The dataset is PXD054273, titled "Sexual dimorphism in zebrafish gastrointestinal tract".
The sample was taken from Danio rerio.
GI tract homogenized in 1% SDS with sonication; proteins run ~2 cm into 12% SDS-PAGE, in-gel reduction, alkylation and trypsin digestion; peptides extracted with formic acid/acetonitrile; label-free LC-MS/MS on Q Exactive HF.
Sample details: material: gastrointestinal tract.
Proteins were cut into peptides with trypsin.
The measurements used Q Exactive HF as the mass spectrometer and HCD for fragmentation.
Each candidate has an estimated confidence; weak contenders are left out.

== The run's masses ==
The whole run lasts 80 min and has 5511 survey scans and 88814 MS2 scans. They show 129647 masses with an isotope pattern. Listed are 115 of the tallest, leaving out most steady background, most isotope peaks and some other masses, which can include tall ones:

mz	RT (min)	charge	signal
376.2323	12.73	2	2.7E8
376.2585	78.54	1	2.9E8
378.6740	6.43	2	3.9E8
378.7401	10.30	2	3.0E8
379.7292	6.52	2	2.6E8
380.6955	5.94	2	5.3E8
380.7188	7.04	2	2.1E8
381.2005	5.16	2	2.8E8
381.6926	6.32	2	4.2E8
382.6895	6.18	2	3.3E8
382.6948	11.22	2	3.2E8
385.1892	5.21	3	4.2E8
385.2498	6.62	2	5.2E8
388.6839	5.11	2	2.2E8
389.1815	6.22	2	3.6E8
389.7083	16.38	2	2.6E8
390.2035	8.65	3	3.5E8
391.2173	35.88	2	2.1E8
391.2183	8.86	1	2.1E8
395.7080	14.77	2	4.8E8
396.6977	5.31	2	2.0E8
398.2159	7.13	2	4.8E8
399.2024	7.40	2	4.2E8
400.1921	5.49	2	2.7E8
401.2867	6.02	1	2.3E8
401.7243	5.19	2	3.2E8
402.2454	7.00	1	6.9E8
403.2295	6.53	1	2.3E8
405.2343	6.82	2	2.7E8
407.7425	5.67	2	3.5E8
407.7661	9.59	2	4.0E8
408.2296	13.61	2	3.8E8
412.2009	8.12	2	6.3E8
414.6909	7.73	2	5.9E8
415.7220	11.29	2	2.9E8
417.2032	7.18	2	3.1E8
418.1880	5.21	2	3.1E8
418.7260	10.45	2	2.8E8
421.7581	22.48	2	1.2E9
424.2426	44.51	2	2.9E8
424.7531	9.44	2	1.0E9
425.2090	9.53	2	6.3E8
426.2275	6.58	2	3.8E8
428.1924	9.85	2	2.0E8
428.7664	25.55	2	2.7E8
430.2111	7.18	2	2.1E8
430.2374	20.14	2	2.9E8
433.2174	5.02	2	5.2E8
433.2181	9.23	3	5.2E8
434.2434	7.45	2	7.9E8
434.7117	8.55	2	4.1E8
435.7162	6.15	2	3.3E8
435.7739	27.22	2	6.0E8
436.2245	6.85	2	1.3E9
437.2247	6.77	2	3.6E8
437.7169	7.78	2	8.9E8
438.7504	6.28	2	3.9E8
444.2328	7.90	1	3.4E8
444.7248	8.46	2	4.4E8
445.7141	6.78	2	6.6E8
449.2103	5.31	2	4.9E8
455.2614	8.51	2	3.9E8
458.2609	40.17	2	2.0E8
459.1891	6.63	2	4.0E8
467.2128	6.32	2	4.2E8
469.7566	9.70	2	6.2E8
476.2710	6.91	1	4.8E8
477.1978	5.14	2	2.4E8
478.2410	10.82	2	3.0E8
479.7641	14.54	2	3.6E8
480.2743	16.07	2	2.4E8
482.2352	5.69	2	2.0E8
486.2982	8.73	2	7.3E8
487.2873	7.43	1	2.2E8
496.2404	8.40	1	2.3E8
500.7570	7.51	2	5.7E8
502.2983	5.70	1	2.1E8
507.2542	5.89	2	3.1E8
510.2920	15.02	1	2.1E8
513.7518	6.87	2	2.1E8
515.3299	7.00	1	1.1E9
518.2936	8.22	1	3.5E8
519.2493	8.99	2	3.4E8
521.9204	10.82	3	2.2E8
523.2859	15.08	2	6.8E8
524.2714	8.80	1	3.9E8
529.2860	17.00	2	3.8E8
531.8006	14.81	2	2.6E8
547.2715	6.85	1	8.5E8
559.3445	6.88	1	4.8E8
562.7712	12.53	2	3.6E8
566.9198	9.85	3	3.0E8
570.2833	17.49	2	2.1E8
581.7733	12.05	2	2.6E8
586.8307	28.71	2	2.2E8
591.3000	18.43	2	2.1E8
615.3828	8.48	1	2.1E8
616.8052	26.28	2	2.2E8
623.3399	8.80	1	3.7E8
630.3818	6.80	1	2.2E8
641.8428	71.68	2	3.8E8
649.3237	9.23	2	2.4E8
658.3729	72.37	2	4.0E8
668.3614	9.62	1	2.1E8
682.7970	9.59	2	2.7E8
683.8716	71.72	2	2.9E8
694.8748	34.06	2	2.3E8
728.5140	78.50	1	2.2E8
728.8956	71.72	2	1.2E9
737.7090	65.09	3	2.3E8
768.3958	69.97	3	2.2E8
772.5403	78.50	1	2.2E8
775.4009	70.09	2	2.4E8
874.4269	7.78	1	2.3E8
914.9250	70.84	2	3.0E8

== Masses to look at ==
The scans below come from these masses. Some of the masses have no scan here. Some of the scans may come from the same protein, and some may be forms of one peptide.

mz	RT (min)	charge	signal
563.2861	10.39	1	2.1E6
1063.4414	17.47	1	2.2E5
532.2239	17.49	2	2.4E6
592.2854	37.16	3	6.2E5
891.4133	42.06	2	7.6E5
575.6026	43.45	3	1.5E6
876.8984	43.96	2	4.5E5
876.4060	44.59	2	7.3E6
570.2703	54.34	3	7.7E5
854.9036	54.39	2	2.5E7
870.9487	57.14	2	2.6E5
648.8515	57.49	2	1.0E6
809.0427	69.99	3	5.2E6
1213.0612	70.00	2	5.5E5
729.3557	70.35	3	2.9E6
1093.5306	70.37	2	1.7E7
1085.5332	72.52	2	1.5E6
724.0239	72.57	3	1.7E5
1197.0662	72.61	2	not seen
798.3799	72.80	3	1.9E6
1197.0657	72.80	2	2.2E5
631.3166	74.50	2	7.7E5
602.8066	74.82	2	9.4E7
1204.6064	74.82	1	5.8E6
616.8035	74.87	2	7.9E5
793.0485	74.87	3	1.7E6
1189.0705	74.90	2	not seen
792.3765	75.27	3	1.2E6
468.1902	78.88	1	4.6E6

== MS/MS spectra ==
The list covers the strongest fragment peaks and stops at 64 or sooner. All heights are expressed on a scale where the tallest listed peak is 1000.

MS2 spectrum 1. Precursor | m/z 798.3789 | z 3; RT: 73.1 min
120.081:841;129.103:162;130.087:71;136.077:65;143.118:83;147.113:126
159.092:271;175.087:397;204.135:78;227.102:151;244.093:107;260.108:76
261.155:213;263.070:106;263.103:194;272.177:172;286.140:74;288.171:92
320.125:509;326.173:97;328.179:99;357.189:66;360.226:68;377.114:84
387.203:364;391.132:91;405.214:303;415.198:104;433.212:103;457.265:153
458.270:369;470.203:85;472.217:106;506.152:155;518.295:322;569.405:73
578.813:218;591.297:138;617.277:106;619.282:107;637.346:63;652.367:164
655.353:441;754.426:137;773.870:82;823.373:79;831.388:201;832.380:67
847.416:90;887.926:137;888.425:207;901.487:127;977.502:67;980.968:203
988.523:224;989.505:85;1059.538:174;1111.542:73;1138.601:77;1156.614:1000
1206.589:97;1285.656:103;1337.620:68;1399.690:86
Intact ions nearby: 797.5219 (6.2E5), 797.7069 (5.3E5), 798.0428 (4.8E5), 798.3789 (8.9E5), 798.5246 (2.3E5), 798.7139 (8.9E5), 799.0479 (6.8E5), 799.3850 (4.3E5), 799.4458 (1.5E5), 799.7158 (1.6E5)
Putative IDs: {"FDGLWIDM[+15.9949]NEPASFVHGTVGGK": "99%"}
Fragment annotation: {"Imm-F": 120.08, "y1-H2O": 129.10, "y1-NH3": 130.09, "y1": 147.11, "Imm-W": 159.09, "y2": 204.14, "internal EP": 227.10, "internal NE": 244.09, "y3": 261.16, "internal DM[+15.9949]": 263.07, "b2": 263.10, "internal DGL": 286.14, "b3": 320.13, "y7 2+": 328.18, "y4": 360.23, "internal DM[+15.9949]N": 377.11, "internal M[+15.9949]NE": 391.13, "a4": 405.21, "b4-H2O": 415.20, "b4": 433.21, "internal DGLW": 472.22, "y6": 518.30, "y12 2+": 578.81, "a5": 591.30, "b5": 619.28, "y7-H2O": 637.35, "y7": 655.35, "y8": 754.43, "y15 2+": 773.87, "y16 2+": 831.39, "y17 2+": 887.93, "y17 2+ 13C": 888.43, "y9": 901.49, "y18 2+": 980.97, "y10": 988.52, "y12-H2O": 1138.60, "y12": 1156.61, "y13": 1285.66, "y14": 1399.69}

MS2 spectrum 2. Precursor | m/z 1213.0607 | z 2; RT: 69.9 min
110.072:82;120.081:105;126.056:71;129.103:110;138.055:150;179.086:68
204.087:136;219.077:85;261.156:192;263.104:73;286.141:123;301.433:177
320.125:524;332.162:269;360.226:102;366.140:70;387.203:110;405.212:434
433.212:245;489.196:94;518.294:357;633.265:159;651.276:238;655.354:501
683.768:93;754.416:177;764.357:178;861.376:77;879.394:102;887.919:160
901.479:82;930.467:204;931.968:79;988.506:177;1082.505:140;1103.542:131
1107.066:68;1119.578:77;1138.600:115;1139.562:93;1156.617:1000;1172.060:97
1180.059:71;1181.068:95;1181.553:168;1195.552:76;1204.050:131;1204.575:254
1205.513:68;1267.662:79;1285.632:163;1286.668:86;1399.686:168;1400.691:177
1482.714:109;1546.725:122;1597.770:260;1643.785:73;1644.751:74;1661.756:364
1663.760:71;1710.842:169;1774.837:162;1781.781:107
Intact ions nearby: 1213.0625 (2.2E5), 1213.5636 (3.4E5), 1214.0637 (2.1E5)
Compared with scan 1, this peptide measures about 31.99 Da heavier. Recurring here: scan 1's y7, y8, y9, y10, y12, y13, y14 and y17 2+. Moved by the same mass: scan 1's b5 to 651.28.
Putative IDs: {"FDGLW[+31.9898]IDM[+15.9949]NEPASFVHGTVGGK": "90%"}
Fragment annotation: {"Imm-H": 110.07, "Imm-F": 120.08, "y1-H2O": 129.10, "y3": 261.16, "b2": 263.10, "internal DGL": 286.14, "b3": 320.13, "internal LW[+31.9898]": 332.16, "y4": 360.23, "a4": 405.21, "b4": 433.21, "y6": 518.29, "b5-H2O": 633.27, "b5": 651.28, "y7": 655.35, "y8": 754.42, "b6": 764.36, "b7-H2O": 861.38, "b7": 879.39, "y17 2+": 887.92, "y9": 901.48, "y10": 988.51, "y12-H2O": 1138.60, "y12-NH3": 1139.56, "y12": 1156.62, "precursor-H2O 2+": 1204.05, "b10-CH4SO": 1205.51, "y13-H2O": 1267.66, "y13": 1285.63, "y14": 1399.69, "y14 13C": 1400.69, "y15": 1546.73, "y16-NH3": 1644.75, "y16": 1661.76, "y17-CH4SO": 1710.84, "y17": 1774.84}

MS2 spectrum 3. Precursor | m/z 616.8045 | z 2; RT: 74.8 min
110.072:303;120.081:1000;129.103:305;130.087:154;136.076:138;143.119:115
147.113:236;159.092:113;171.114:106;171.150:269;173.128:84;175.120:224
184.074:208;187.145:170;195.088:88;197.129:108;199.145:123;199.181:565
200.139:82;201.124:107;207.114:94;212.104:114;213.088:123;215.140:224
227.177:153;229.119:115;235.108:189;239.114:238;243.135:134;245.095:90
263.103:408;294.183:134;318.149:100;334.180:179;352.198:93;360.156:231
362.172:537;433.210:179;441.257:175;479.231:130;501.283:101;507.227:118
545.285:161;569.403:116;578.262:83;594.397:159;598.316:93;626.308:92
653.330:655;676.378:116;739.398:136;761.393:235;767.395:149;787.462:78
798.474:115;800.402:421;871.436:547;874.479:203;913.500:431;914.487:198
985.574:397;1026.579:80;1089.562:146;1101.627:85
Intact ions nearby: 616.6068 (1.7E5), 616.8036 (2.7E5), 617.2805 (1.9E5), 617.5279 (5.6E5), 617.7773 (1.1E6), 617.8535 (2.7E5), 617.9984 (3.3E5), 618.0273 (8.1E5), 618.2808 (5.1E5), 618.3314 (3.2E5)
Putative IDs: {"[+27.9949]-SFVAFPDFFK": "80%", "S[+27.9949]FVAFPDFFK": "10%"}
These differ only in where the modification sits.
Fragment annotation for the leading candidate: {"Imm-F": 120.08, "y1-H2O": 129.10, "y1-NH3": 130.09, "y1": 147.11, "a2": 235.11, "b2-H2O": 245.10, "b2": 263.10, "y2": 294.18, "a3": 334.18, "internal FPD": 360.16, "b3": 362.17, "b4": 433.21, "y3": 441.26, "internal FPDF": 507.23, "y5": 653.33, "y6": 800.40, "y7": 871.44}

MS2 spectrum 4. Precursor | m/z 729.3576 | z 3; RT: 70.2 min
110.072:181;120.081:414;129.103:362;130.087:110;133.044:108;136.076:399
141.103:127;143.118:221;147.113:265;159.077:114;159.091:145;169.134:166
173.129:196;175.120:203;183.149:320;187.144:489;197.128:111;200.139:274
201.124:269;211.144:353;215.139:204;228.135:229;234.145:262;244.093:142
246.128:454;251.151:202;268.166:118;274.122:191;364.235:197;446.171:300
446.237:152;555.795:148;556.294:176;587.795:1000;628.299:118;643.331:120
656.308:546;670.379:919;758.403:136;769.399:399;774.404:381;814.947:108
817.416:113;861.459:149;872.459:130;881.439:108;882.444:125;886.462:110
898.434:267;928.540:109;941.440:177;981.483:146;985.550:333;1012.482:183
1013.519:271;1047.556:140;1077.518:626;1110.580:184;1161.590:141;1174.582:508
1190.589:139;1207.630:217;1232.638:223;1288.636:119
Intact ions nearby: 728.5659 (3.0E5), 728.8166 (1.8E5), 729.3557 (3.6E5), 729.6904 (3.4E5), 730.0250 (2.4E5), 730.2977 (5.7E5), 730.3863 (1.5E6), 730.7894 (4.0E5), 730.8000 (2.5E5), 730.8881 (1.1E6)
Putative IDs: {"C[+57.0215]LGDPLLENPPYM[+15.9949]PPLESK": "99%"}
Fragment annotation: {"y1-H2O": 129.10, "y1-NH3": 130.09, "a1": 133.04, "Imm-Y": 136.08, "y1": 147.11, "internal PL-CO": 183.15, "internal PL": 211.14, "y2": 234.15, "internal EN": 244.09, "a2": 246.13, "b2": 274.12, "b4": 446.17, "y10-CH4SO 2+": 555.80, "y5-NH3": 556.29, "y10 2+": 587.80, "b6": 656.31, "y6": 670.38, "b7": 769.40, "y7": 817.42, "b8": 898.43, "b9": 1012.48, "y18 2+": 1013.52, "y10-CH4SO": 1110.58, "y10": 1174.58, "y11": 1288.64}

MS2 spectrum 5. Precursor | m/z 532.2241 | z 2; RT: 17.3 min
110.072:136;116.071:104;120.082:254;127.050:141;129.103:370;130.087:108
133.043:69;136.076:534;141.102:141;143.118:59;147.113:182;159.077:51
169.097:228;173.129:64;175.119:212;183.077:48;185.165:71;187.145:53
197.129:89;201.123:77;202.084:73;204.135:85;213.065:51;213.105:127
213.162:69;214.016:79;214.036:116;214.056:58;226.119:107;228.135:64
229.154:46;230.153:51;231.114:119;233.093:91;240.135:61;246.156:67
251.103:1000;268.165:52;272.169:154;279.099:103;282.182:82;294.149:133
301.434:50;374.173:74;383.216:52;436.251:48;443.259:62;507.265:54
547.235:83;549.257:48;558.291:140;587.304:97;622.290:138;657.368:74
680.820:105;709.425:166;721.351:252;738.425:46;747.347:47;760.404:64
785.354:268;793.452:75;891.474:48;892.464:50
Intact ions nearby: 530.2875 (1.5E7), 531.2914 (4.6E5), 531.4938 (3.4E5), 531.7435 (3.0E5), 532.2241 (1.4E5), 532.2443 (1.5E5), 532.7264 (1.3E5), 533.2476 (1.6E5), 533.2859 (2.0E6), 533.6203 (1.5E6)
Putative IDs: {"DYYDNVM[+15.9949]K": "99%"}
Fragment annotation: {"y1-H2O": 129.10, "y1-NH3": 130.09, "Imm-Y": 136.08, "y1": 147.11, "a2": 251.10, "b2": 279.10, "y2": 294.15, "y4": 507.27, "y5-CH4SO": 558.29, "y5": 622.29, "y6-CH4SO": 721.35, "y6": 785.35}

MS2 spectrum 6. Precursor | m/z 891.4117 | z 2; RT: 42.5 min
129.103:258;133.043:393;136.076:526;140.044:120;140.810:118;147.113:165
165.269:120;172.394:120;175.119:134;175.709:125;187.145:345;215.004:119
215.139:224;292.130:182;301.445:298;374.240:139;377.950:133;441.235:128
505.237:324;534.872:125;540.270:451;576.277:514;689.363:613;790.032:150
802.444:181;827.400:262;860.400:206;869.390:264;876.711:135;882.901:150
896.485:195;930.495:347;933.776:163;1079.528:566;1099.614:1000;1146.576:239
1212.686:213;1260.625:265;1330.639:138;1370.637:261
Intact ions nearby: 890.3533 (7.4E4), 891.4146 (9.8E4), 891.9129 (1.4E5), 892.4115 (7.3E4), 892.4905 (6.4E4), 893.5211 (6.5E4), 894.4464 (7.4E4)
Putative IDs: {"TLC[+57.0215]M[+15.9949]NSEQILAD[+57.0215]GTR": "70%"}
Fragment annotation: {"Imm-C(cam)": 133.04, "y1": 175.12, "a2": 187.15, "b2": 215.14, "y4": 505.24, "y5": 576.28, "y6": 689.36, "y7": 802.44, "precursor-NH3 2+": 882.90, "y8": 930.50, "y10": 1146.58, "y11": 1260.63}

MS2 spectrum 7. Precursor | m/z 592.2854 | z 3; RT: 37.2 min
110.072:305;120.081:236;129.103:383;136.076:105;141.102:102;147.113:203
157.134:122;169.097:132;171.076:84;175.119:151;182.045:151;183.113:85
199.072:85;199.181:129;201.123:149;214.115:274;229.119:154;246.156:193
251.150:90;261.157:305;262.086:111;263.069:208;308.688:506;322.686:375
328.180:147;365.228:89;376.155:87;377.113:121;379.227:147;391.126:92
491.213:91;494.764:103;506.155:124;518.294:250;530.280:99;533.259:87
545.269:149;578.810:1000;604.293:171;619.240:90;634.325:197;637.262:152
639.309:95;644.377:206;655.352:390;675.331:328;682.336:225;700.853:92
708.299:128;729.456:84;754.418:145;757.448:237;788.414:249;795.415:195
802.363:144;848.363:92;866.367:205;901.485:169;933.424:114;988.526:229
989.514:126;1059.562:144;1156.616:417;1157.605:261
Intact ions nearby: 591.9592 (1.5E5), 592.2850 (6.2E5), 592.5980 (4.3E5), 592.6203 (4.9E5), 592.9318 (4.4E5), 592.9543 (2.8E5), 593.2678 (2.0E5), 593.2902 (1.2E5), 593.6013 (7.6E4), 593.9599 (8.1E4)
Relative to scan 1, the neutral mass is about 618.28 Da lighter. The peaks in common include that scan's y6, y7, y7 2+, y8, y9, y10, y12 and y12 2+.
Putative IDs: {"IDM[+15.9949]NEPASFVHGTVGGK": "99%"}
Fragment annotation: {"Imm-H": 110.07, "Imm-F": 120.08, "y1-H2O": 129.10, "y1": 147.11, "a2": 201.12, "b2": 229.12, "y3": 261.16, "y7 2+": 328.18, "b3": 376.16, "internal DM[+15.9949]N": 377.11, "internal M[+15.9949]NE": 391.13, "y10 2+": 494.76, "internal DM[+15.9949]NE": 506.16, "y6": 518.29, "y11 2+": 530.28, "y12 2+": 578.81, "b5": 619.24, "y13-H2O 2+": 634.33, "y7": 655.35, "y8": 754.42, "y9": 901.49, "y10": 988.53, "y11": 1059.56, "y12": 1156.62}

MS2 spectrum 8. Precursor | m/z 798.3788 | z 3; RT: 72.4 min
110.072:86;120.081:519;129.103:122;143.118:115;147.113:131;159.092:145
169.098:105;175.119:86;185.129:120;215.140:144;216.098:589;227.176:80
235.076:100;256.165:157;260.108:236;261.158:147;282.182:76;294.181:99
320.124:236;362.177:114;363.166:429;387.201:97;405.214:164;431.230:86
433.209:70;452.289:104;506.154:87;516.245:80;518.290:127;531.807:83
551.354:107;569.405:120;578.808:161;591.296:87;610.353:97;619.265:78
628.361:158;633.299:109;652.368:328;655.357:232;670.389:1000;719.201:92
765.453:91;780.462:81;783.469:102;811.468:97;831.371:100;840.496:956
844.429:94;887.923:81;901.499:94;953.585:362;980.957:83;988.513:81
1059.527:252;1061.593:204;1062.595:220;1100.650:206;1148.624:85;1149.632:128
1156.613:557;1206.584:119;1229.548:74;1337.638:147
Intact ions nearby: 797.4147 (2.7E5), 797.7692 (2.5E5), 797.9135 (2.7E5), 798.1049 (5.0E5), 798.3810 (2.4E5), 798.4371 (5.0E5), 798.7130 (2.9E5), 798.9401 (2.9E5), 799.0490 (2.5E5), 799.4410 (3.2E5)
The same precursor as scan 1. Shared peaks include scan 1's y7, y9, y10, y12, y12 2+, y16 2+, y17 2+ and y18 2+.
Putative IDs: {"FDGLWIDM[+15.9949]NEPASFVHGTVGGK": "99%"}
Fragment annotation: {"Imm-H": 110.07, "Imm-F": 120.08, "y1-H2O": 129.10, "y1": 147.11, "Imm-W": 159.09, "y3": 261.16, "b3": 320.12, "a4": 405.21, "b4": 433.21, "internal DM[+15.9949]NE": 506.15, "y6": 518.29, "y12 2+": 578.81, "y7": 655.36, "y16 2+": 831.37, "y17 2+": 887.92, "y9": 901.50, "y18 2+": 980.96, "y10": 988.51, "y12": 1156.61}
Likely co-fragmented peptide: IAALQSAGVVVSM[+15.9949]SPAQLGSTIFK (3+, m/z 797.77): b2 185.13, b3 256.17, y2 294.18, y6 652.37, y7 765.45, b9 811.47, y10 1061.59

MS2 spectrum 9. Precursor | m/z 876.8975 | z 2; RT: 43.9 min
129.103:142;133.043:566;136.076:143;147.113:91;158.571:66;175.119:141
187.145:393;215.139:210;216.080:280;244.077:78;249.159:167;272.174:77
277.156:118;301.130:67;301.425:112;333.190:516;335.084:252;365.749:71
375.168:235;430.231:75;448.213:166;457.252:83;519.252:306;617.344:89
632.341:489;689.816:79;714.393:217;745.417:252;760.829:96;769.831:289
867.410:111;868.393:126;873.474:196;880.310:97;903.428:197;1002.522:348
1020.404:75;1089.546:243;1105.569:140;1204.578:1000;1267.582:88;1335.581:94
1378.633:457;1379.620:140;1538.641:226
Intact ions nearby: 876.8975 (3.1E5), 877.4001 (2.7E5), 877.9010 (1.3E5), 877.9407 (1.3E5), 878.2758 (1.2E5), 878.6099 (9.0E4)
Putative IDs: {"TLC[+57.0215]M[+15.9949]NS[+27.9949]EQILADGTR": "45%"}
Fragment annotation: {"Imm-C(cam)": 133.04, "y1": 175.12, "a2": 187.15, "b2": 215.14, "y3": 333.19, "b3": 375.17, "y4": 448.21, "y5": 519.25, "y6": 632.34, "y12 2+": 689.82, "y7": 745.42, "y13-H2O 2+": 760.83, "y13 2+": 769.83, "precursor-NH3 2+": 868.39, "y8": 873.47, "b7": 880.31, "y9": 1002.52, "y12": 1378.63, "y13": 1538.64}

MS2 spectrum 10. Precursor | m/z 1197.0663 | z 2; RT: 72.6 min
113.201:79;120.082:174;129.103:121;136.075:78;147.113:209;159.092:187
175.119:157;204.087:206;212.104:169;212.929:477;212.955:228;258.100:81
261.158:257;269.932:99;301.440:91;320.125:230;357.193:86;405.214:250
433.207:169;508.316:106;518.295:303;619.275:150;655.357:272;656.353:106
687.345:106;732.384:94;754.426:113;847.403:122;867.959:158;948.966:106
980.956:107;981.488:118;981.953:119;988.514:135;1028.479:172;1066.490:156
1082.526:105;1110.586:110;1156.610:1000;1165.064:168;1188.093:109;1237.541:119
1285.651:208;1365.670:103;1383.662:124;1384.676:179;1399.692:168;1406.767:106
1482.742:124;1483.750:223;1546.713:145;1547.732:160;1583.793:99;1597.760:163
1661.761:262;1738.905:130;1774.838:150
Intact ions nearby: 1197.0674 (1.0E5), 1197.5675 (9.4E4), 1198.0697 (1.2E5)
The same neutral mass as scan 1, at another charge. The peaks in common include that scan's y6, y7, y8, y10, y12, y13, y14 and y18 2+.
Putative IDs: {"FDGLWIDM[+15.9949]NEPASFVHGTVGGK": "99%"}
Fragment annotation: {"Imm-F": 120.08, "y1-H2O": 129.10, "y1": 147.11, "Imm-W": 159.09, "y3": 261.16, "b3": 320.13, "internal GLW": 357.19, "a4": 405.21, "b4": 433.21, "y6": 518.30, "b5": 619.28, "y7": 655.36, "b6": 732.38, "y8": 754.43, "b7": 847.40, "y18-CH4SO 2+": 948.97, "y18 2+": 980.96, "y10": 988.51, "y12": 1156.61, "precursor-CH4SO 2+": 1165.06, "b10": 1237.54, "y13": 1285.65, "y14": 1399.69, "y15-CH4SO": 1482.74, "y15-CH4SO 13C": 1483.75, "y15": 1546.71, "y16-CH4SO": 1597.76, "y16": 1661.76, "y17": 1774.84}

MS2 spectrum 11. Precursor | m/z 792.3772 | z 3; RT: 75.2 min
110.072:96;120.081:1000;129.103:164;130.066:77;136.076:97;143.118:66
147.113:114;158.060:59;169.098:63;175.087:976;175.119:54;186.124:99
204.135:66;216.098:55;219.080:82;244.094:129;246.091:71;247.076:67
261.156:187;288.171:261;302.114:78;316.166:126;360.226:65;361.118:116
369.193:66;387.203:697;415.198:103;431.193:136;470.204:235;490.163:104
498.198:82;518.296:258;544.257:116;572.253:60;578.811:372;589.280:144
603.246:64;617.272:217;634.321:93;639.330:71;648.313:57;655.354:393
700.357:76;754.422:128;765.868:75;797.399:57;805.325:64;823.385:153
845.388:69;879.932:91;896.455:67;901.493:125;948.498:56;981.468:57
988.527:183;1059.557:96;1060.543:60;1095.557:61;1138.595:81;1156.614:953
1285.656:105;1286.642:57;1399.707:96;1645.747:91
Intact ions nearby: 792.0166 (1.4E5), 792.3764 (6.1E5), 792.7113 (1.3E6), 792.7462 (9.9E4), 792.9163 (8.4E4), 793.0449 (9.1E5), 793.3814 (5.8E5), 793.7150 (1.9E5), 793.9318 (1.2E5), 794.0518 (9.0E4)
Relative to scan 8, this peptide measures about 18.00 Da lighter. Recurring here: that scan's y1, y3, y6, y7, y9, y10, y12 and y12 2+. Moved by the same mass: that scan's b3 to 302.11, b4 to 415.20.
Putative IDs: {"FD[-18.0106]GLW[+15.9949]IDMNEPASFVHGTVGGK": "90%"}
Fragment annotation: {"Imm-H": 110.07, "Imm-F": 120.08, "y1-H2O": 129.10, "y1": 147.11, "internal PA": 169.10, "y2-H2O": 186.12, "y2": 204.14, "internal NE-CO": 216.10, "internal DM-CO": 219.08, "internal NE": 244.09, "internal MN": 246.09, "internal DM": 247.08, "y3": 261.16, "internal LW[+15.9949]-CO": 288.17, "b3": 302.11, "internal LW[+15.9949]": 316.17, "y4": 360.23, "internal DMN": 361.12, "a4": 387.20, "b4": 415.20, "internal W[+15.9949]ID": 431.19, "internal D[-18.0106]GLW[+15.9949]": 470.20, "internal DMNE": 490.16, "y6": 518.30, "y12 2+": 578.81, "a5": 589.28, "b5": 617.27, "y13-H2O 2+": 634.32, "internal PASFVH": 639.33, "y7": 655.35, "y14 2+": 700.36, "y8": 754.42, "y15 2+": 765.87, "y16 2+": 823.39, "b7": 845.39, "y17 2+": 879.93, "y9": 901.49, "y10": 988.53, "y11": 1059.56, "y12-H2O": 1138.60, "y12": 1156.61, "y13": 1285.66, "y14": 1399.71, "y16": 1645.75}

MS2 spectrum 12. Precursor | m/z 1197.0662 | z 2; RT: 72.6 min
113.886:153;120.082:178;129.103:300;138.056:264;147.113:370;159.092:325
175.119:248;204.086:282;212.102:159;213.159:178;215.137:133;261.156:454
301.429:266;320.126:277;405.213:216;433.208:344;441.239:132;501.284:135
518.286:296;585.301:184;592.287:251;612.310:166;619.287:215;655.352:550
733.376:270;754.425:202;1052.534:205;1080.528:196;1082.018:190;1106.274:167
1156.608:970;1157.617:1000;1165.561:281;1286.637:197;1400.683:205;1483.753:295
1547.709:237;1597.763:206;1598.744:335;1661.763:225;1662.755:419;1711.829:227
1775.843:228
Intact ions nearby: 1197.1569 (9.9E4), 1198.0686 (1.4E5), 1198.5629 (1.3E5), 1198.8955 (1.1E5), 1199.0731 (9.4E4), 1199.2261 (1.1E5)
The same precursor as scan 10 and at about the same time. Recurring here: that scan's b5, y1, y3, y6, y7, y8, y12 and y16.
Putative IDs: {"FDGLWIDM[+15.9949]NEPASFVHGTVGGK": "90%"}
Fragment annotation: {"Imm-F": 120.08, "y1-H2O": 129.10, "y1": 147.11, "Imm-W": 159.09, "y3": 261.16, "b3": 320.13, "a4": 405.21, "b4": 433.21, "y6": 518.29, "b5": 619.29, "y7": 655.35, "y8": 754.43, "y12": 1156.61, "y12 13C": 1157.62, "y16-CH4SO": 1597.76, "y16": 1661.76, "y16 13C": 1662.76}

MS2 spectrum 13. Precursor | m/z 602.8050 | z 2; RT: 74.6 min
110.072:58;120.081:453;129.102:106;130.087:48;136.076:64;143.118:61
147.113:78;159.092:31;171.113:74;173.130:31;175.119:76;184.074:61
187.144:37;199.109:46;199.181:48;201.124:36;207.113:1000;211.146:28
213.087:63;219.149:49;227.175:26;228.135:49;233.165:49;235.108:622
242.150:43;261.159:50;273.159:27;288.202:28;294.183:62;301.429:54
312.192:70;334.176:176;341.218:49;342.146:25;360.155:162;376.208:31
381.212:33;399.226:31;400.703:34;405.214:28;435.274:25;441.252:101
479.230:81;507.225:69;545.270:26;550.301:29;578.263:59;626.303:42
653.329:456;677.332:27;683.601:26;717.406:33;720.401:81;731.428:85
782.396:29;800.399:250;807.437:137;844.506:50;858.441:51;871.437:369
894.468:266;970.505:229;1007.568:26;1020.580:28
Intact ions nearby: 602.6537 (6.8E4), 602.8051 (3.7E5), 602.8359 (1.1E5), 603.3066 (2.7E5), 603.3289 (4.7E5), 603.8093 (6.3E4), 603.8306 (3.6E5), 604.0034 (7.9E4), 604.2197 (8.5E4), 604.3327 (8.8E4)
Putative IDs: {"SFVAFPDFFK": "99%"}
Fragment annotation: {"Imm-F": 120.08, "y1-H2O": 129.10, "y1-NH3": 130.09, "internal VA-CO": 143.12, "y1": 147.11, "internal VA": 171.11, "a2": 207.11, "internal PD": 213.09, "b2": 235.11, "y2": 294.18, "b3": 334.18, "internal FPD": 360.16, "y6 2+": 400.70, "b4": 405.21, "y3": 441.25, "internal FPDF": 507.23, "y5": 653.33, "y6-H2O": 782.40, "y6": 800.40, "y7": 871.44, "y8": 970.51}

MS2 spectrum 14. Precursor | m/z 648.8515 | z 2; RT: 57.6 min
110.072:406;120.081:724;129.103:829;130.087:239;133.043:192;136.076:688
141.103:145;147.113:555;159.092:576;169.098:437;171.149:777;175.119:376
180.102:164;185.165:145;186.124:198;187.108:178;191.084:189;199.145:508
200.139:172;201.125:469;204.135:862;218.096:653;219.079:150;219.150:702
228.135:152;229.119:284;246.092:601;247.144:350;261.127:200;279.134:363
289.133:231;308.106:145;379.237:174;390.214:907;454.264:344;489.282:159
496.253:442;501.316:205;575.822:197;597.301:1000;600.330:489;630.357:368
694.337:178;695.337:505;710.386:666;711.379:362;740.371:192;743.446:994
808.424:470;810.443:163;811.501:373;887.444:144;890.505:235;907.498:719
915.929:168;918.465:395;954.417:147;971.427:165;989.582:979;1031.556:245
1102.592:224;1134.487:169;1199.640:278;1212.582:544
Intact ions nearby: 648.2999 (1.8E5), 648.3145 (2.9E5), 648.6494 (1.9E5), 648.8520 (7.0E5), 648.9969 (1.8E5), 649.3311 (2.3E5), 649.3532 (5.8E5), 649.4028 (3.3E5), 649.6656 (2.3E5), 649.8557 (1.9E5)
Putative IDs: {"PPALSNDIVWGK": "99%"}
Fragment annotation: {"y1-H2O": 129.10, "y1-NH3": 130.09, "y1": 147.11, "Imm-W": 159.09, "y2-H2O": 186.12, "y2-NH3": 187.11, "y2": 204.14, "b4": 379.24, "y3": 390.21, "y4": 489.28, "y11 2+": 600.33, "b7": 695.34, "b8": 808.42, "b9": 907.50, "y8": 918.47, "y9": 1031.56, "y10": 1102.59, "y11": 1199.64}

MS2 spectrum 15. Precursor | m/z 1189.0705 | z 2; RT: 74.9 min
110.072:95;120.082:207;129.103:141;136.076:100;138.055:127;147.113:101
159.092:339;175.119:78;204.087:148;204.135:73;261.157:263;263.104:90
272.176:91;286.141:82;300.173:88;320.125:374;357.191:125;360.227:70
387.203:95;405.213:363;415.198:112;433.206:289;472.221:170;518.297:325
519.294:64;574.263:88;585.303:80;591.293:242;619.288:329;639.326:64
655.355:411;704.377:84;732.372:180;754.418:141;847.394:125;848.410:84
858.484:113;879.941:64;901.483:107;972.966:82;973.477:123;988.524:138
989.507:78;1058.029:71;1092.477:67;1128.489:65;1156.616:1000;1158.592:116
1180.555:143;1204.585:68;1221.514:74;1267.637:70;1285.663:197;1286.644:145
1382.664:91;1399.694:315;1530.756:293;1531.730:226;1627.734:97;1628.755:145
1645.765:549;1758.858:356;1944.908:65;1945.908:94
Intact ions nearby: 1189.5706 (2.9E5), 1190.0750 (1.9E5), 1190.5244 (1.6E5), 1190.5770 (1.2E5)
Relative to scan 8, the neutral mass is about 15.99 Da lighter. Shared peaks include scan 8's b4, y1, y3, y6, y7, y9, y10 and y12. Shifted by that mass, divided by the ion's charge: scan 8's y17 2+ to 879.94, y18 2+ to 972.97.
Putative IDs: {"FDGLWIDMNEPASFVHGTVGGK": "99%"}
Fragment annotation: {"Imm-H": 110.07, "Imm-F": 120.08, "y1-H2O": 129.10, "y1": 147.11, "Imm-W": 159.09, "y2": 204.14, "y3": 261.16, "b2": 263.10, "internal LW-CO": 272.18, "internal DGL": 286.14, "internal LW": 300.17, "b3": 320.13, "internal GLW": 357.19, "y4": 360.23, "a4": 405.21, "b4-H2O": 415.20, "b4": 433.21, "internal DGLW": 472.22, "y6": 518.30, "a5": 591.29, "b5": 619.29, "internal PASFVH": 639.33, "y7": 655.36, "a6": 704.38, "b6": 732.37, "y8": 754.42, "b7": 847.39, "y17 2+": 879.94, "y9": 901.48, "y18 2+": 972.97, "y18 2+ 13C": 973.48, "y10": 988.52, "y20 2+": 1058.03, "b9": 1092.48, "y12": 1156.62, "precursor-NH3 2+": 1180.56, "b10": 1221.51, "y13-H2O": 1267.64, "y13": 1285.66, "y14-NH3": 1382.66, "y14": 1399.69, "y15": 1530.76, "y16-H2O": 1627.73, "y16-NH3": 1628.76, "y16": 1645.77, "y17": 1758.86, "y18": 1944.91, "y18 13C": 1945.91}

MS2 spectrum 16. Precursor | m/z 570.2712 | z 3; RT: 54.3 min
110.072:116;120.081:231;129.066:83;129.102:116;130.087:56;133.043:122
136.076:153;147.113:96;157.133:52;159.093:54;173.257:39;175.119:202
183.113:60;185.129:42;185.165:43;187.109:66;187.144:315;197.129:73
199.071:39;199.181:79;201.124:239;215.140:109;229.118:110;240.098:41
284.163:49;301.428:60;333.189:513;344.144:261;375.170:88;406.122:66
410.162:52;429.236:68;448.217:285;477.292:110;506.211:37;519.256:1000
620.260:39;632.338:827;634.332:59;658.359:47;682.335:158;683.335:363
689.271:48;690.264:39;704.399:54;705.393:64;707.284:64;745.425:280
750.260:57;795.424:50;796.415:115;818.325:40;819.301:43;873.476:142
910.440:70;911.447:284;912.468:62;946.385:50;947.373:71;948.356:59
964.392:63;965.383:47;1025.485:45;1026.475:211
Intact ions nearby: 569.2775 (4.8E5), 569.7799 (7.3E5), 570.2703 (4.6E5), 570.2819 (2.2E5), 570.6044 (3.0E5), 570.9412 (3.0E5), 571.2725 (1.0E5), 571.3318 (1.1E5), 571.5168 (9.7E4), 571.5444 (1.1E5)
Putative IDs: {"TLC[+57.0215]MNSEQILADGTR": "99%"}
Fragment annotation: {"Imm-C(cam)": 133.04, "internal LA-CO": 157.13, "y1": 175.12, "internal LA": 185.13, "a2": 187.14, "b2-H2O": 197.13, "b2": 215.14, "y3": 333.19, "b3": 375.17, "internal C[+57.0215]MN": 406.12, "y4": 448.22, "b4": 506.21, "y5": 519.26, "b5": 620.26, "y6": 632.34, "b6-H2O": 689.27, "b6-NH3": 690.26, "b6": 707.28, "y7": 745.43, "b7-H2O": 818.33, "b7-NH3": 819.30, "y8": 873.48, "b8-H2O": 946.39, "b8-NH3": 947.37, "b8": 964.39}

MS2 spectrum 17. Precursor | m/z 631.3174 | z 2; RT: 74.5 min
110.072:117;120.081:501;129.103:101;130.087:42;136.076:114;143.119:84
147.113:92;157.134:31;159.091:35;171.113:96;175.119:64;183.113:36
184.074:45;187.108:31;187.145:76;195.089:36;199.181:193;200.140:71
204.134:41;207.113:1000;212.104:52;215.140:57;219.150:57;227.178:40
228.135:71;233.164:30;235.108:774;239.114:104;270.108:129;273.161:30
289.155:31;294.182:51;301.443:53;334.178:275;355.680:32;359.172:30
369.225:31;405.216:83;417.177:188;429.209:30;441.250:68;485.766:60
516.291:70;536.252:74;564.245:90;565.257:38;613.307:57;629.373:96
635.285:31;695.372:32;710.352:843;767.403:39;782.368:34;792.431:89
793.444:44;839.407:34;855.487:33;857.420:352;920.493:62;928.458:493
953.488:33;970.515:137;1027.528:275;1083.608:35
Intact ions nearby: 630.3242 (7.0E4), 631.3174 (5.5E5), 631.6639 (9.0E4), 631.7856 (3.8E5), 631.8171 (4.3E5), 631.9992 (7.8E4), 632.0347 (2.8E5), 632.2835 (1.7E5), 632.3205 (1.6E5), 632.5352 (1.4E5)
Relative to scan 13, the neutral mass is about 57.02 Da heavier. The peaks in common include that scan's b2, b3, b4, y1, y2 and y3. Shifted by that mass: scan 13's y5 to 710.35, y6 to 857.42, y7 to 928.46, y8 to 1027.53.
Putative IDs: {"SFVAFPD[+57.0215]FFK": "75%"}
Fragment annotation: {"Imm-F": 120.08, "y1-H2O": 129.10, "y1-NH3": 130.09, "internal VA-CO": 143.12, "y1": 147.11, "internal VA": 171.11, "a2": 207.11, "b2": 235.11, "internal PD[+57.0215]": 270.11, "y2": 294.18, "b3": 334.18, "y5 2+": 355.68, "b4": 405.22, "internal FPD[+57.0215]": 417.18, "y3": 441.25, "internal FPD[+57.0215]F": 564.25, "y5": 710.35, "y6-H2O": 839.41, "y6": 857.42, "y7": 928.46, "y8": 1027.53}

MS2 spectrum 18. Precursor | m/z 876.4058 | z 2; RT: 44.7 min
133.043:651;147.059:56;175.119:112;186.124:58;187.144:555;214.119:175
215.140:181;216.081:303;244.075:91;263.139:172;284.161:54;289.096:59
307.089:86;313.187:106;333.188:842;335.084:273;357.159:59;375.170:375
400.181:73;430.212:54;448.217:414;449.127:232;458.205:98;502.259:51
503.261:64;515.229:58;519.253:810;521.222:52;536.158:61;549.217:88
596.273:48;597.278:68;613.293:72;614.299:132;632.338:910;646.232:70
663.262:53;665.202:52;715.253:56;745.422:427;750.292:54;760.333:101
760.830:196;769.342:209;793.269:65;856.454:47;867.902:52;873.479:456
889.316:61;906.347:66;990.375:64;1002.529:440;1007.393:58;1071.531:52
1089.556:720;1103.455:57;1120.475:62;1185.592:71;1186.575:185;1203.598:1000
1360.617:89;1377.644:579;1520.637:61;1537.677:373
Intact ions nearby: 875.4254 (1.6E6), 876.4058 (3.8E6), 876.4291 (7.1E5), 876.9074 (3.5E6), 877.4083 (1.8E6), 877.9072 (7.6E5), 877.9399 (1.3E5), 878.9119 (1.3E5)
Putative IDs: unassigned

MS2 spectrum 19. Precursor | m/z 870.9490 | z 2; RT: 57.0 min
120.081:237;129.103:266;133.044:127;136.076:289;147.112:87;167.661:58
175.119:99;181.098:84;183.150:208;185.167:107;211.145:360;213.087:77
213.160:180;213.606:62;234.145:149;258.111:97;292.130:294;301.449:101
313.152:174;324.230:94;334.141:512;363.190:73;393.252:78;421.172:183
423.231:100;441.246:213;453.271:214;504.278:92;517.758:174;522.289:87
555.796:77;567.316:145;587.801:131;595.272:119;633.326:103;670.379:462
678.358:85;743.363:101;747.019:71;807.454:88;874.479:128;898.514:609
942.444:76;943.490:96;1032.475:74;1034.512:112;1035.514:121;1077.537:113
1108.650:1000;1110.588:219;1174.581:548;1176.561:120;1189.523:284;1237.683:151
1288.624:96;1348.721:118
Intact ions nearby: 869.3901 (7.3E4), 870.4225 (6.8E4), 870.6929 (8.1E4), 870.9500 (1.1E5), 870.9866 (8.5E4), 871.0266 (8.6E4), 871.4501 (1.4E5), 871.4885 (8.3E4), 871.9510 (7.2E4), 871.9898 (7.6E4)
Against scan 4, the neutral mass is about 445.17 Da lighter. Shared peaks include scan 4's y1, y2, y6, y10, y10 2+ and y11. Shifted by that mass: that scan's b6 to 211.15 (b2 here), b7 to 324.23 (b3 here), b8 to 453.27 (b4 here), b9 to 567.32 (b5 here).
Putative IDs: {"PLLENPPYM[+15.9949]PPLESK": "90%", "PLLENPP[+15.9949]YMPPLESK": "5%"}
These differ only in where the modification sits.
Fragment annotation for the leading candidate: {"y1-H2O": 129.10, "Imm-Y": 136.08, "y1": 147.11, "a2": 183.15, "b2": 211.15, "y2": 234.15, "b3": 324.23, "y3": 363.19, "b4": 453.27, "y10-CH4SO 2+": 555.80, "b5": 567.32, "y10 2+": 587.80, "y6": 670.38, "y9": 1077.54, "y10-CH4SO": 1110.59, "y10": 1174.58, "y11": 1288.62}

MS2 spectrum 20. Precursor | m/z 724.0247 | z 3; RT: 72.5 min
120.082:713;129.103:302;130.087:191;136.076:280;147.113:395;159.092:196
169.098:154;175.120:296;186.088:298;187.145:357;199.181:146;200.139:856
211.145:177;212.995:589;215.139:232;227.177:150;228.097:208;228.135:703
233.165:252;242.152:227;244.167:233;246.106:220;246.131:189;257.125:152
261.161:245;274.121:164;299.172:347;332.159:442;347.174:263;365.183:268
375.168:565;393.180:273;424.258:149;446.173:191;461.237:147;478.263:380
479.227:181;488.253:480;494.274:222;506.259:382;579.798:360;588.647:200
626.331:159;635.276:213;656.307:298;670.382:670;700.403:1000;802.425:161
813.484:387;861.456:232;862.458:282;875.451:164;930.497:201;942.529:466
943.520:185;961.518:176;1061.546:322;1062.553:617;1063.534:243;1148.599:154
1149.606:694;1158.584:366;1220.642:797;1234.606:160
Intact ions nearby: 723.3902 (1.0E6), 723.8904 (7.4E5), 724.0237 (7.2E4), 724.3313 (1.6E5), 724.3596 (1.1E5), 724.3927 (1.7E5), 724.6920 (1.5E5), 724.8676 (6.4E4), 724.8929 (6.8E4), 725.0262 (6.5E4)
Against scan 4, this peptide measures about 16.00 Da lighter. Recurring here: scan 4's b2, b4, b6, y1 and y6. Moved by the same mass, divided by the ion's charge: that scan's y10 to 1158.58, y10 2+ to 579.80.
Putative IDs: {"C[+57.0215]LGDPLLENPPYMPPLESK": "90%"}
Fragment annotation: {"y1-H2O": 129.10, "y1-NH3": 130.09, "Imm-Y": 136.08, "y1": 147.11, "a2": 246.13, "b2": 274.12, "b4": 446.17, "y10 2+": 579.80, "b6": 656.31, "y6": 670.38, "y9": 1061.55, "y10": 1158.58}

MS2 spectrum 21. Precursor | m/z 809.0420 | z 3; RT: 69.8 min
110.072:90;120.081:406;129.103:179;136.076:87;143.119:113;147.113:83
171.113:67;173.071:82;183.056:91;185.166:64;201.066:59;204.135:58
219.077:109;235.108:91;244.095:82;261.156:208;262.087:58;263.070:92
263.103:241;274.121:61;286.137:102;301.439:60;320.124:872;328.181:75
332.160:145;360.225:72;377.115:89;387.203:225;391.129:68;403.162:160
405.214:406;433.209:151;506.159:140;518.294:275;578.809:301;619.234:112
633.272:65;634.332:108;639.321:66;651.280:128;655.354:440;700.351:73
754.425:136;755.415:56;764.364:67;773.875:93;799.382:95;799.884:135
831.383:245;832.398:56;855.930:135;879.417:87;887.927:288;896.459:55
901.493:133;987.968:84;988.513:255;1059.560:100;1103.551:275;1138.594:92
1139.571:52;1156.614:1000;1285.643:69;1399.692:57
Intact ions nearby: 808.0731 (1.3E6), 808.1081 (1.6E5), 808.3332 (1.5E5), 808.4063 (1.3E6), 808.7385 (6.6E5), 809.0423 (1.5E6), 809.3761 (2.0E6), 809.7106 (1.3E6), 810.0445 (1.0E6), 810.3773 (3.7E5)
Same neutral mass as scan 2, in a different charge state and at about the same time. Recurring here: that scan's y4, y6, y7, y8, y9, y12, y14 and y17 2+.
Putative IDs: {"FDGLW[+31.9898]IDM[+15.9949]NEPASFVHGTVGGK": "90%"}
Fragment annotation: {"Imm-H": 110.07, "Imm-F": 120.08, "y1-H2O": 129.10, "internal GL-CO": 143.12, "y1": 147.11, "internal GL": 171.11, "y2": 204.14, "a2": 235.11, "internal NE": 244.10, "y3": 261.16, "internal M[+15.9949]N": 262.09, "internal DM[+15.9949]": 263.07, "b2": 263.10, "b3": 320.12, "y7 2+": 328.18, "internal LW[+31.9898]": 332.16, "y4": 360.23, "internal DM[+15.9949]N": 377.12, "internal M[+15.9949]NE": 391.13, "a4": 405.21, "b4": 433.21, "internal DM[+15.9949]NE": 506.16, "y6": 518.29, "y12 2+": 578.81, "b5-H2O": 633.27, "y13-H2O 2+": 634.33, "b5": 651.28, "y7": 655.35, "y14 2+": 700.35, "y8": 754.43, "b6": 764.36, "y15 2+": 773.88, "y16-CH4SO 2+": 799.38, "y16-CH4SO 2+ 13C": 799.88, "y16 2+": 831.38, "y17-CH4SO 2+": 855.93, "y17-NH3 2+": 879.42, "y17 2+": 887.93, "y9": 901.49, "y11": 1059.56, "y12-H2O": 1138.59, "y12": 1156.61, "y14": 1399.69}

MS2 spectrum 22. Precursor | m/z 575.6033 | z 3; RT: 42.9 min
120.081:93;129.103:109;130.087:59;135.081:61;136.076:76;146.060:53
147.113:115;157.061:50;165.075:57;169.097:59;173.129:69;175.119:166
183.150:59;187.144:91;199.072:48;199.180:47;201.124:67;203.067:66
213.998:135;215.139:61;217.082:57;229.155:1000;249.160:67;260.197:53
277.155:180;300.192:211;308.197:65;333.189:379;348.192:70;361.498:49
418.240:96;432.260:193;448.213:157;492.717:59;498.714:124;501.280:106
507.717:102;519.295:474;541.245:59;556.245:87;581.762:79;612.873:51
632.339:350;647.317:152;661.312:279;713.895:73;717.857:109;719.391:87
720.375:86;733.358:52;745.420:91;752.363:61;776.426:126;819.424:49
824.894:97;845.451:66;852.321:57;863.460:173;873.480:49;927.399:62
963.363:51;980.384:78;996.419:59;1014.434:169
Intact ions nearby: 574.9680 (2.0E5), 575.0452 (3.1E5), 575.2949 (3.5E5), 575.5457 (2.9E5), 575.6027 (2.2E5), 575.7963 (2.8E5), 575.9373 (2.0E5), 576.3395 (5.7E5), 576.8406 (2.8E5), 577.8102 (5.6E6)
Compared with scan 16, this peptide measures about 16.00 Da heavier. Shared peaks include scan 16's b2, y1, y3, y4, y6, y7 and y8. Shifted by that mass: scan 16's b8 to 980.38.
Putative IDs: {"TLC[+57.0215]M[+15.9949]NSEQILADGTR": "99%"}
Fragment annotation: {"y1": 175.12, "a2": 187.14, "b2": 215.14, "y3": 333.19, "y4": 448.21, "y6": 632.34, "y7": 745.42, "b7": 852.32, "y8": 873.48, "b8-NH3": 963.36, "b8": 980.38}

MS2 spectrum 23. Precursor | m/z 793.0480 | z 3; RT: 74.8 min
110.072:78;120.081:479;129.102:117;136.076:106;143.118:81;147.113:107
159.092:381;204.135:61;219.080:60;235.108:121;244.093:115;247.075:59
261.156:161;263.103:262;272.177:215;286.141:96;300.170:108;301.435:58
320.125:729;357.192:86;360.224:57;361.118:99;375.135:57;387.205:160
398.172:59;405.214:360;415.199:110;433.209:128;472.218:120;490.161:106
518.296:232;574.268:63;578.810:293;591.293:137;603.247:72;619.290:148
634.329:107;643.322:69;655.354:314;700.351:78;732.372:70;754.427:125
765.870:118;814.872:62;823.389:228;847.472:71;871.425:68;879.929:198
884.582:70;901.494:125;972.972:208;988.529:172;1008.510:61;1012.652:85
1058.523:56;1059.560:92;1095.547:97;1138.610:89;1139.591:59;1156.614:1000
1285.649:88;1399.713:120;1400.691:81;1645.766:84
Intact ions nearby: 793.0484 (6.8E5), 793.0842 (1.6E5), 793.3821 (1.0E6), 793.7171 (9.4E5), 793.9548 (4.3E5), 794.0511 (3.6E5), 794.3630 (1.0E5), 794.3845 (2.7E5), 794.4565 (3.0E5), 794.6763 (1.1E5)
Same neutral mass as scan 15, in a different charge state and at about the same time. The peaks in common include scan 15's y8, y9, y10, y12, y13, y16, y17 2+ and y18 2+.
Putative IDs: {"FDGLWIDMNEPASFVHGTVGGK": "99%"}
Fragment annotation: {"Imm-H": 110.07, "Imm-F": 120.08, "y1-H2O": 129.10, "y1": 147.11, "Imm-W": 159.09, "y2": 204.14, "internal DM-CO": 219.08, "a2": 235.11, "internal NE": 244.09, "internal DM": 247.08, "y3": 261.16, "b2": 263.10, "internal LW-CO": 272.18, "internal DGL": 286.14, "internal LW": 300.17, "b3": 320.13, "internal GLW": 357.19, "y4": 360.22, "internal DMN": 361.12, "internal MNE": 375.14, "a4": 405.21, "b4-H2O": 415.20, "b4": 433.21, "internal DGLW": 472.22, "internal DMNE": 490.16, "y6": 518.30, "y12 2+": 578.81, "a5": 591.29, "b5": 619.29, "y13-H2O 2+": 634.33, "y7": 655.35, "y14 2+": 700.35, "b6": 732.37, "y8": 754.43, "y15 2+": 765.87, "y16-NH3 2+": 814.87, "y16 2+": 823.39, "y17-NH3 2+": 871.43, "y17 2+": 879.93, "y9": 901.49, "y18 2+": 972.97, "y10": 988.53, "y11": 1059.56, "y12-H2O": 1138.61, "y12-NH3": 1139.59, "y12": 1156.61, "y13": 1285.65, "y16": 1645.77}

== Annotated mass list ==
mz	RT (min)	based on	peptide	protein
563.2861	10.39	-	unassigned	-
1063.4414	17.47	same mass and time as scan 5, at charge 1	DYYDNVM[+15.9949]K	Sucrase-isomaltase, intestinal (A0AC58HWA7)
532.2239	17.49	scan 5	DYYDNVM[+15.9949]K	Sucrase-isomaltase, intestinal (A0AC58HWA7)
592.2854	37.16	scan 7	IDM[+15.9949]NEPASFVHGTVGGK	Sucrase-isomaltase, intestinal (A0AC58HWA7)
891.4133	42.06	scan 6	TLC[+57.0215]M[+15.9949]NSEQILAD[+57.0215]GTR (uncertain)	Sucrase-isomaltase, intestinal (A0AC58HWA7), if the peptide is right
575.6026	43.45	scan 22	TLC[+57.0215]M[+15.9949]NSEQILADGTR	Sucrase-isomaltase, intestinal (A0AC58HWA7)
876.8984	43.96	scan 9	TLC[+57.0215]M[+15.9949]NS[+27.9949]EQILADGTR (only a guess)	Sucrase-isomaltase, intestinal (A0AC58HWA7), if the peptide is right
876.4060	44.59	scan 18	unassigned	-
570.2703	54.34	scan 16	TLC[+57.0215]MNSEQILADGTR	Sucrase-isomaltase, intestinal (A0AC58HWA7)
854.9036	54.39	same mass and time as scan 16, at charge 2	TLC[+57.0215]MNSEQILADGTR	Sucrase-isomaltase, intestinal (A0AC58HWA7)
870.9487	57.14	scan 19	PLLENPPYM[+15.9949]PPLESK (site uncertain)	Sucrase-isomaltase, intestinal (A0AC58HWA7)
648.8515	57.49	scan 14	PPALSNDIVWGK	Sucrase-isomaltase, intestinal (A0AC58HWA7)
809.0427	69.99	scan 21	FDGLW[+31.9898]IDM[+15.9949]NEPASFVHGTVGGK	Sucrase-isomaltase, intestinal (A0AC58HWA7)
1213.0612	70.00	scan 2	FDGLW[+31.9898]IDM[+15.9949]NEPASFVHGTVGGK	Sucrase-isomaltase, intestinal (A0AC58HWA7)
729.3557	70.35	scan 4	C[+57.0215]LGDPLLENPPYM[+15.9949]PPLESK	Sucrase-isomaltase, intestinal (A0AC58HWA7)
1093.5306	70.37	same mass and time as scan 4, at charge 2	C[+57.0215]LGDPLLENPPYM[+15.9949]PPLESK	Sucrase-isomaltase, intestinal (A0AC58HWA7)
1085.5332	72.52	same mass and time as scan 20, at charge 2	C[+57.0215]LGDPLLENPPYMPPLESK	Sucrase-isomaltase, intestinal (A0AC58HWA7)
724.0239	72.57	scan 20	C[+57.0215]LGDPLLENPPYMPPLESK	Sucrase-isomaltase, intestinal (A0AC58HWA7)
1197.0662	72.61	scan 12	FDGLWIDM[+15.9949]NEPASFVHGTVGGK	Sucrase-isomaltase, intestinal (A0AC58HWA7)
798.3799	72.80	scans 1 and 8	FDGLWIDM[+15.9949]NEPASFVHGTVGGK	Sucrase-isomaltase, intestinal (A0AC58HWA7)
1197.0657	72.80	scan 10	FDGLWIDM[+15.9949]NEPASFVHGTVGGK	Sucrase-isomaltase, intestinal (A0AC58HWA7)
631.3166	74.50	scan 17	SFVAFPD[+57.0215]FFK (uncertain)	Sucrase-isomaltase, intestinal (A0AC58HWA7), if the peptide is right
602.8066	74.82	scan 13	SFVAFPDFFK	Sucrase-isomaltase, intestinal (A0AC58HWA7)
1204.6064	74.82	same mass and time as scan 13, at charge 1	SFVAFPDFFK	Sucrase-isomaltase, intestinal (A0AC58HWA7)
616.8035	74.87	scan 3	[+27.9949]-SFVAFPDFFK (site uncertain)	Sucrase-isomaltase, intestinal (A0AC58HWA7)
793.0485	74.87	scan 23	FDGLWIDMNEPASFVHGTVGGK	Sucrase-isomaltase, intestinal (A0AC58HWA7)
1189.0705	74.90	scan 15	FDGLWIDMNEPASFVHGTVGGK	Sucrase-isomaltase, intestinal (A0AC58HWA7)
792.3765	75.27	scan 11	FD[-18.0106]GLW[+15.9949]IDMNEPASFVHGTVGGK	Sucrase-isomaltase, intestinal (A0AC58HWA7)
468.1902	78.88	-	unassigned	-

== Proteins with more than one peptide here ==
- Scans 1, 2, 3, 4, 5, 7, 8, 10, 11, 12, 13, 14, 15, 16, 19, 20, 21, 22 and 23: 8 peptides of Sucrase-isomaltase, intestinal (si, A0AC58HWA7). These scans cover residues 1304-1315, 1340-1349, 1362-1410 and 1418-1432 of its 1809 residues. Scans 6, 9 and 17 may belong here too.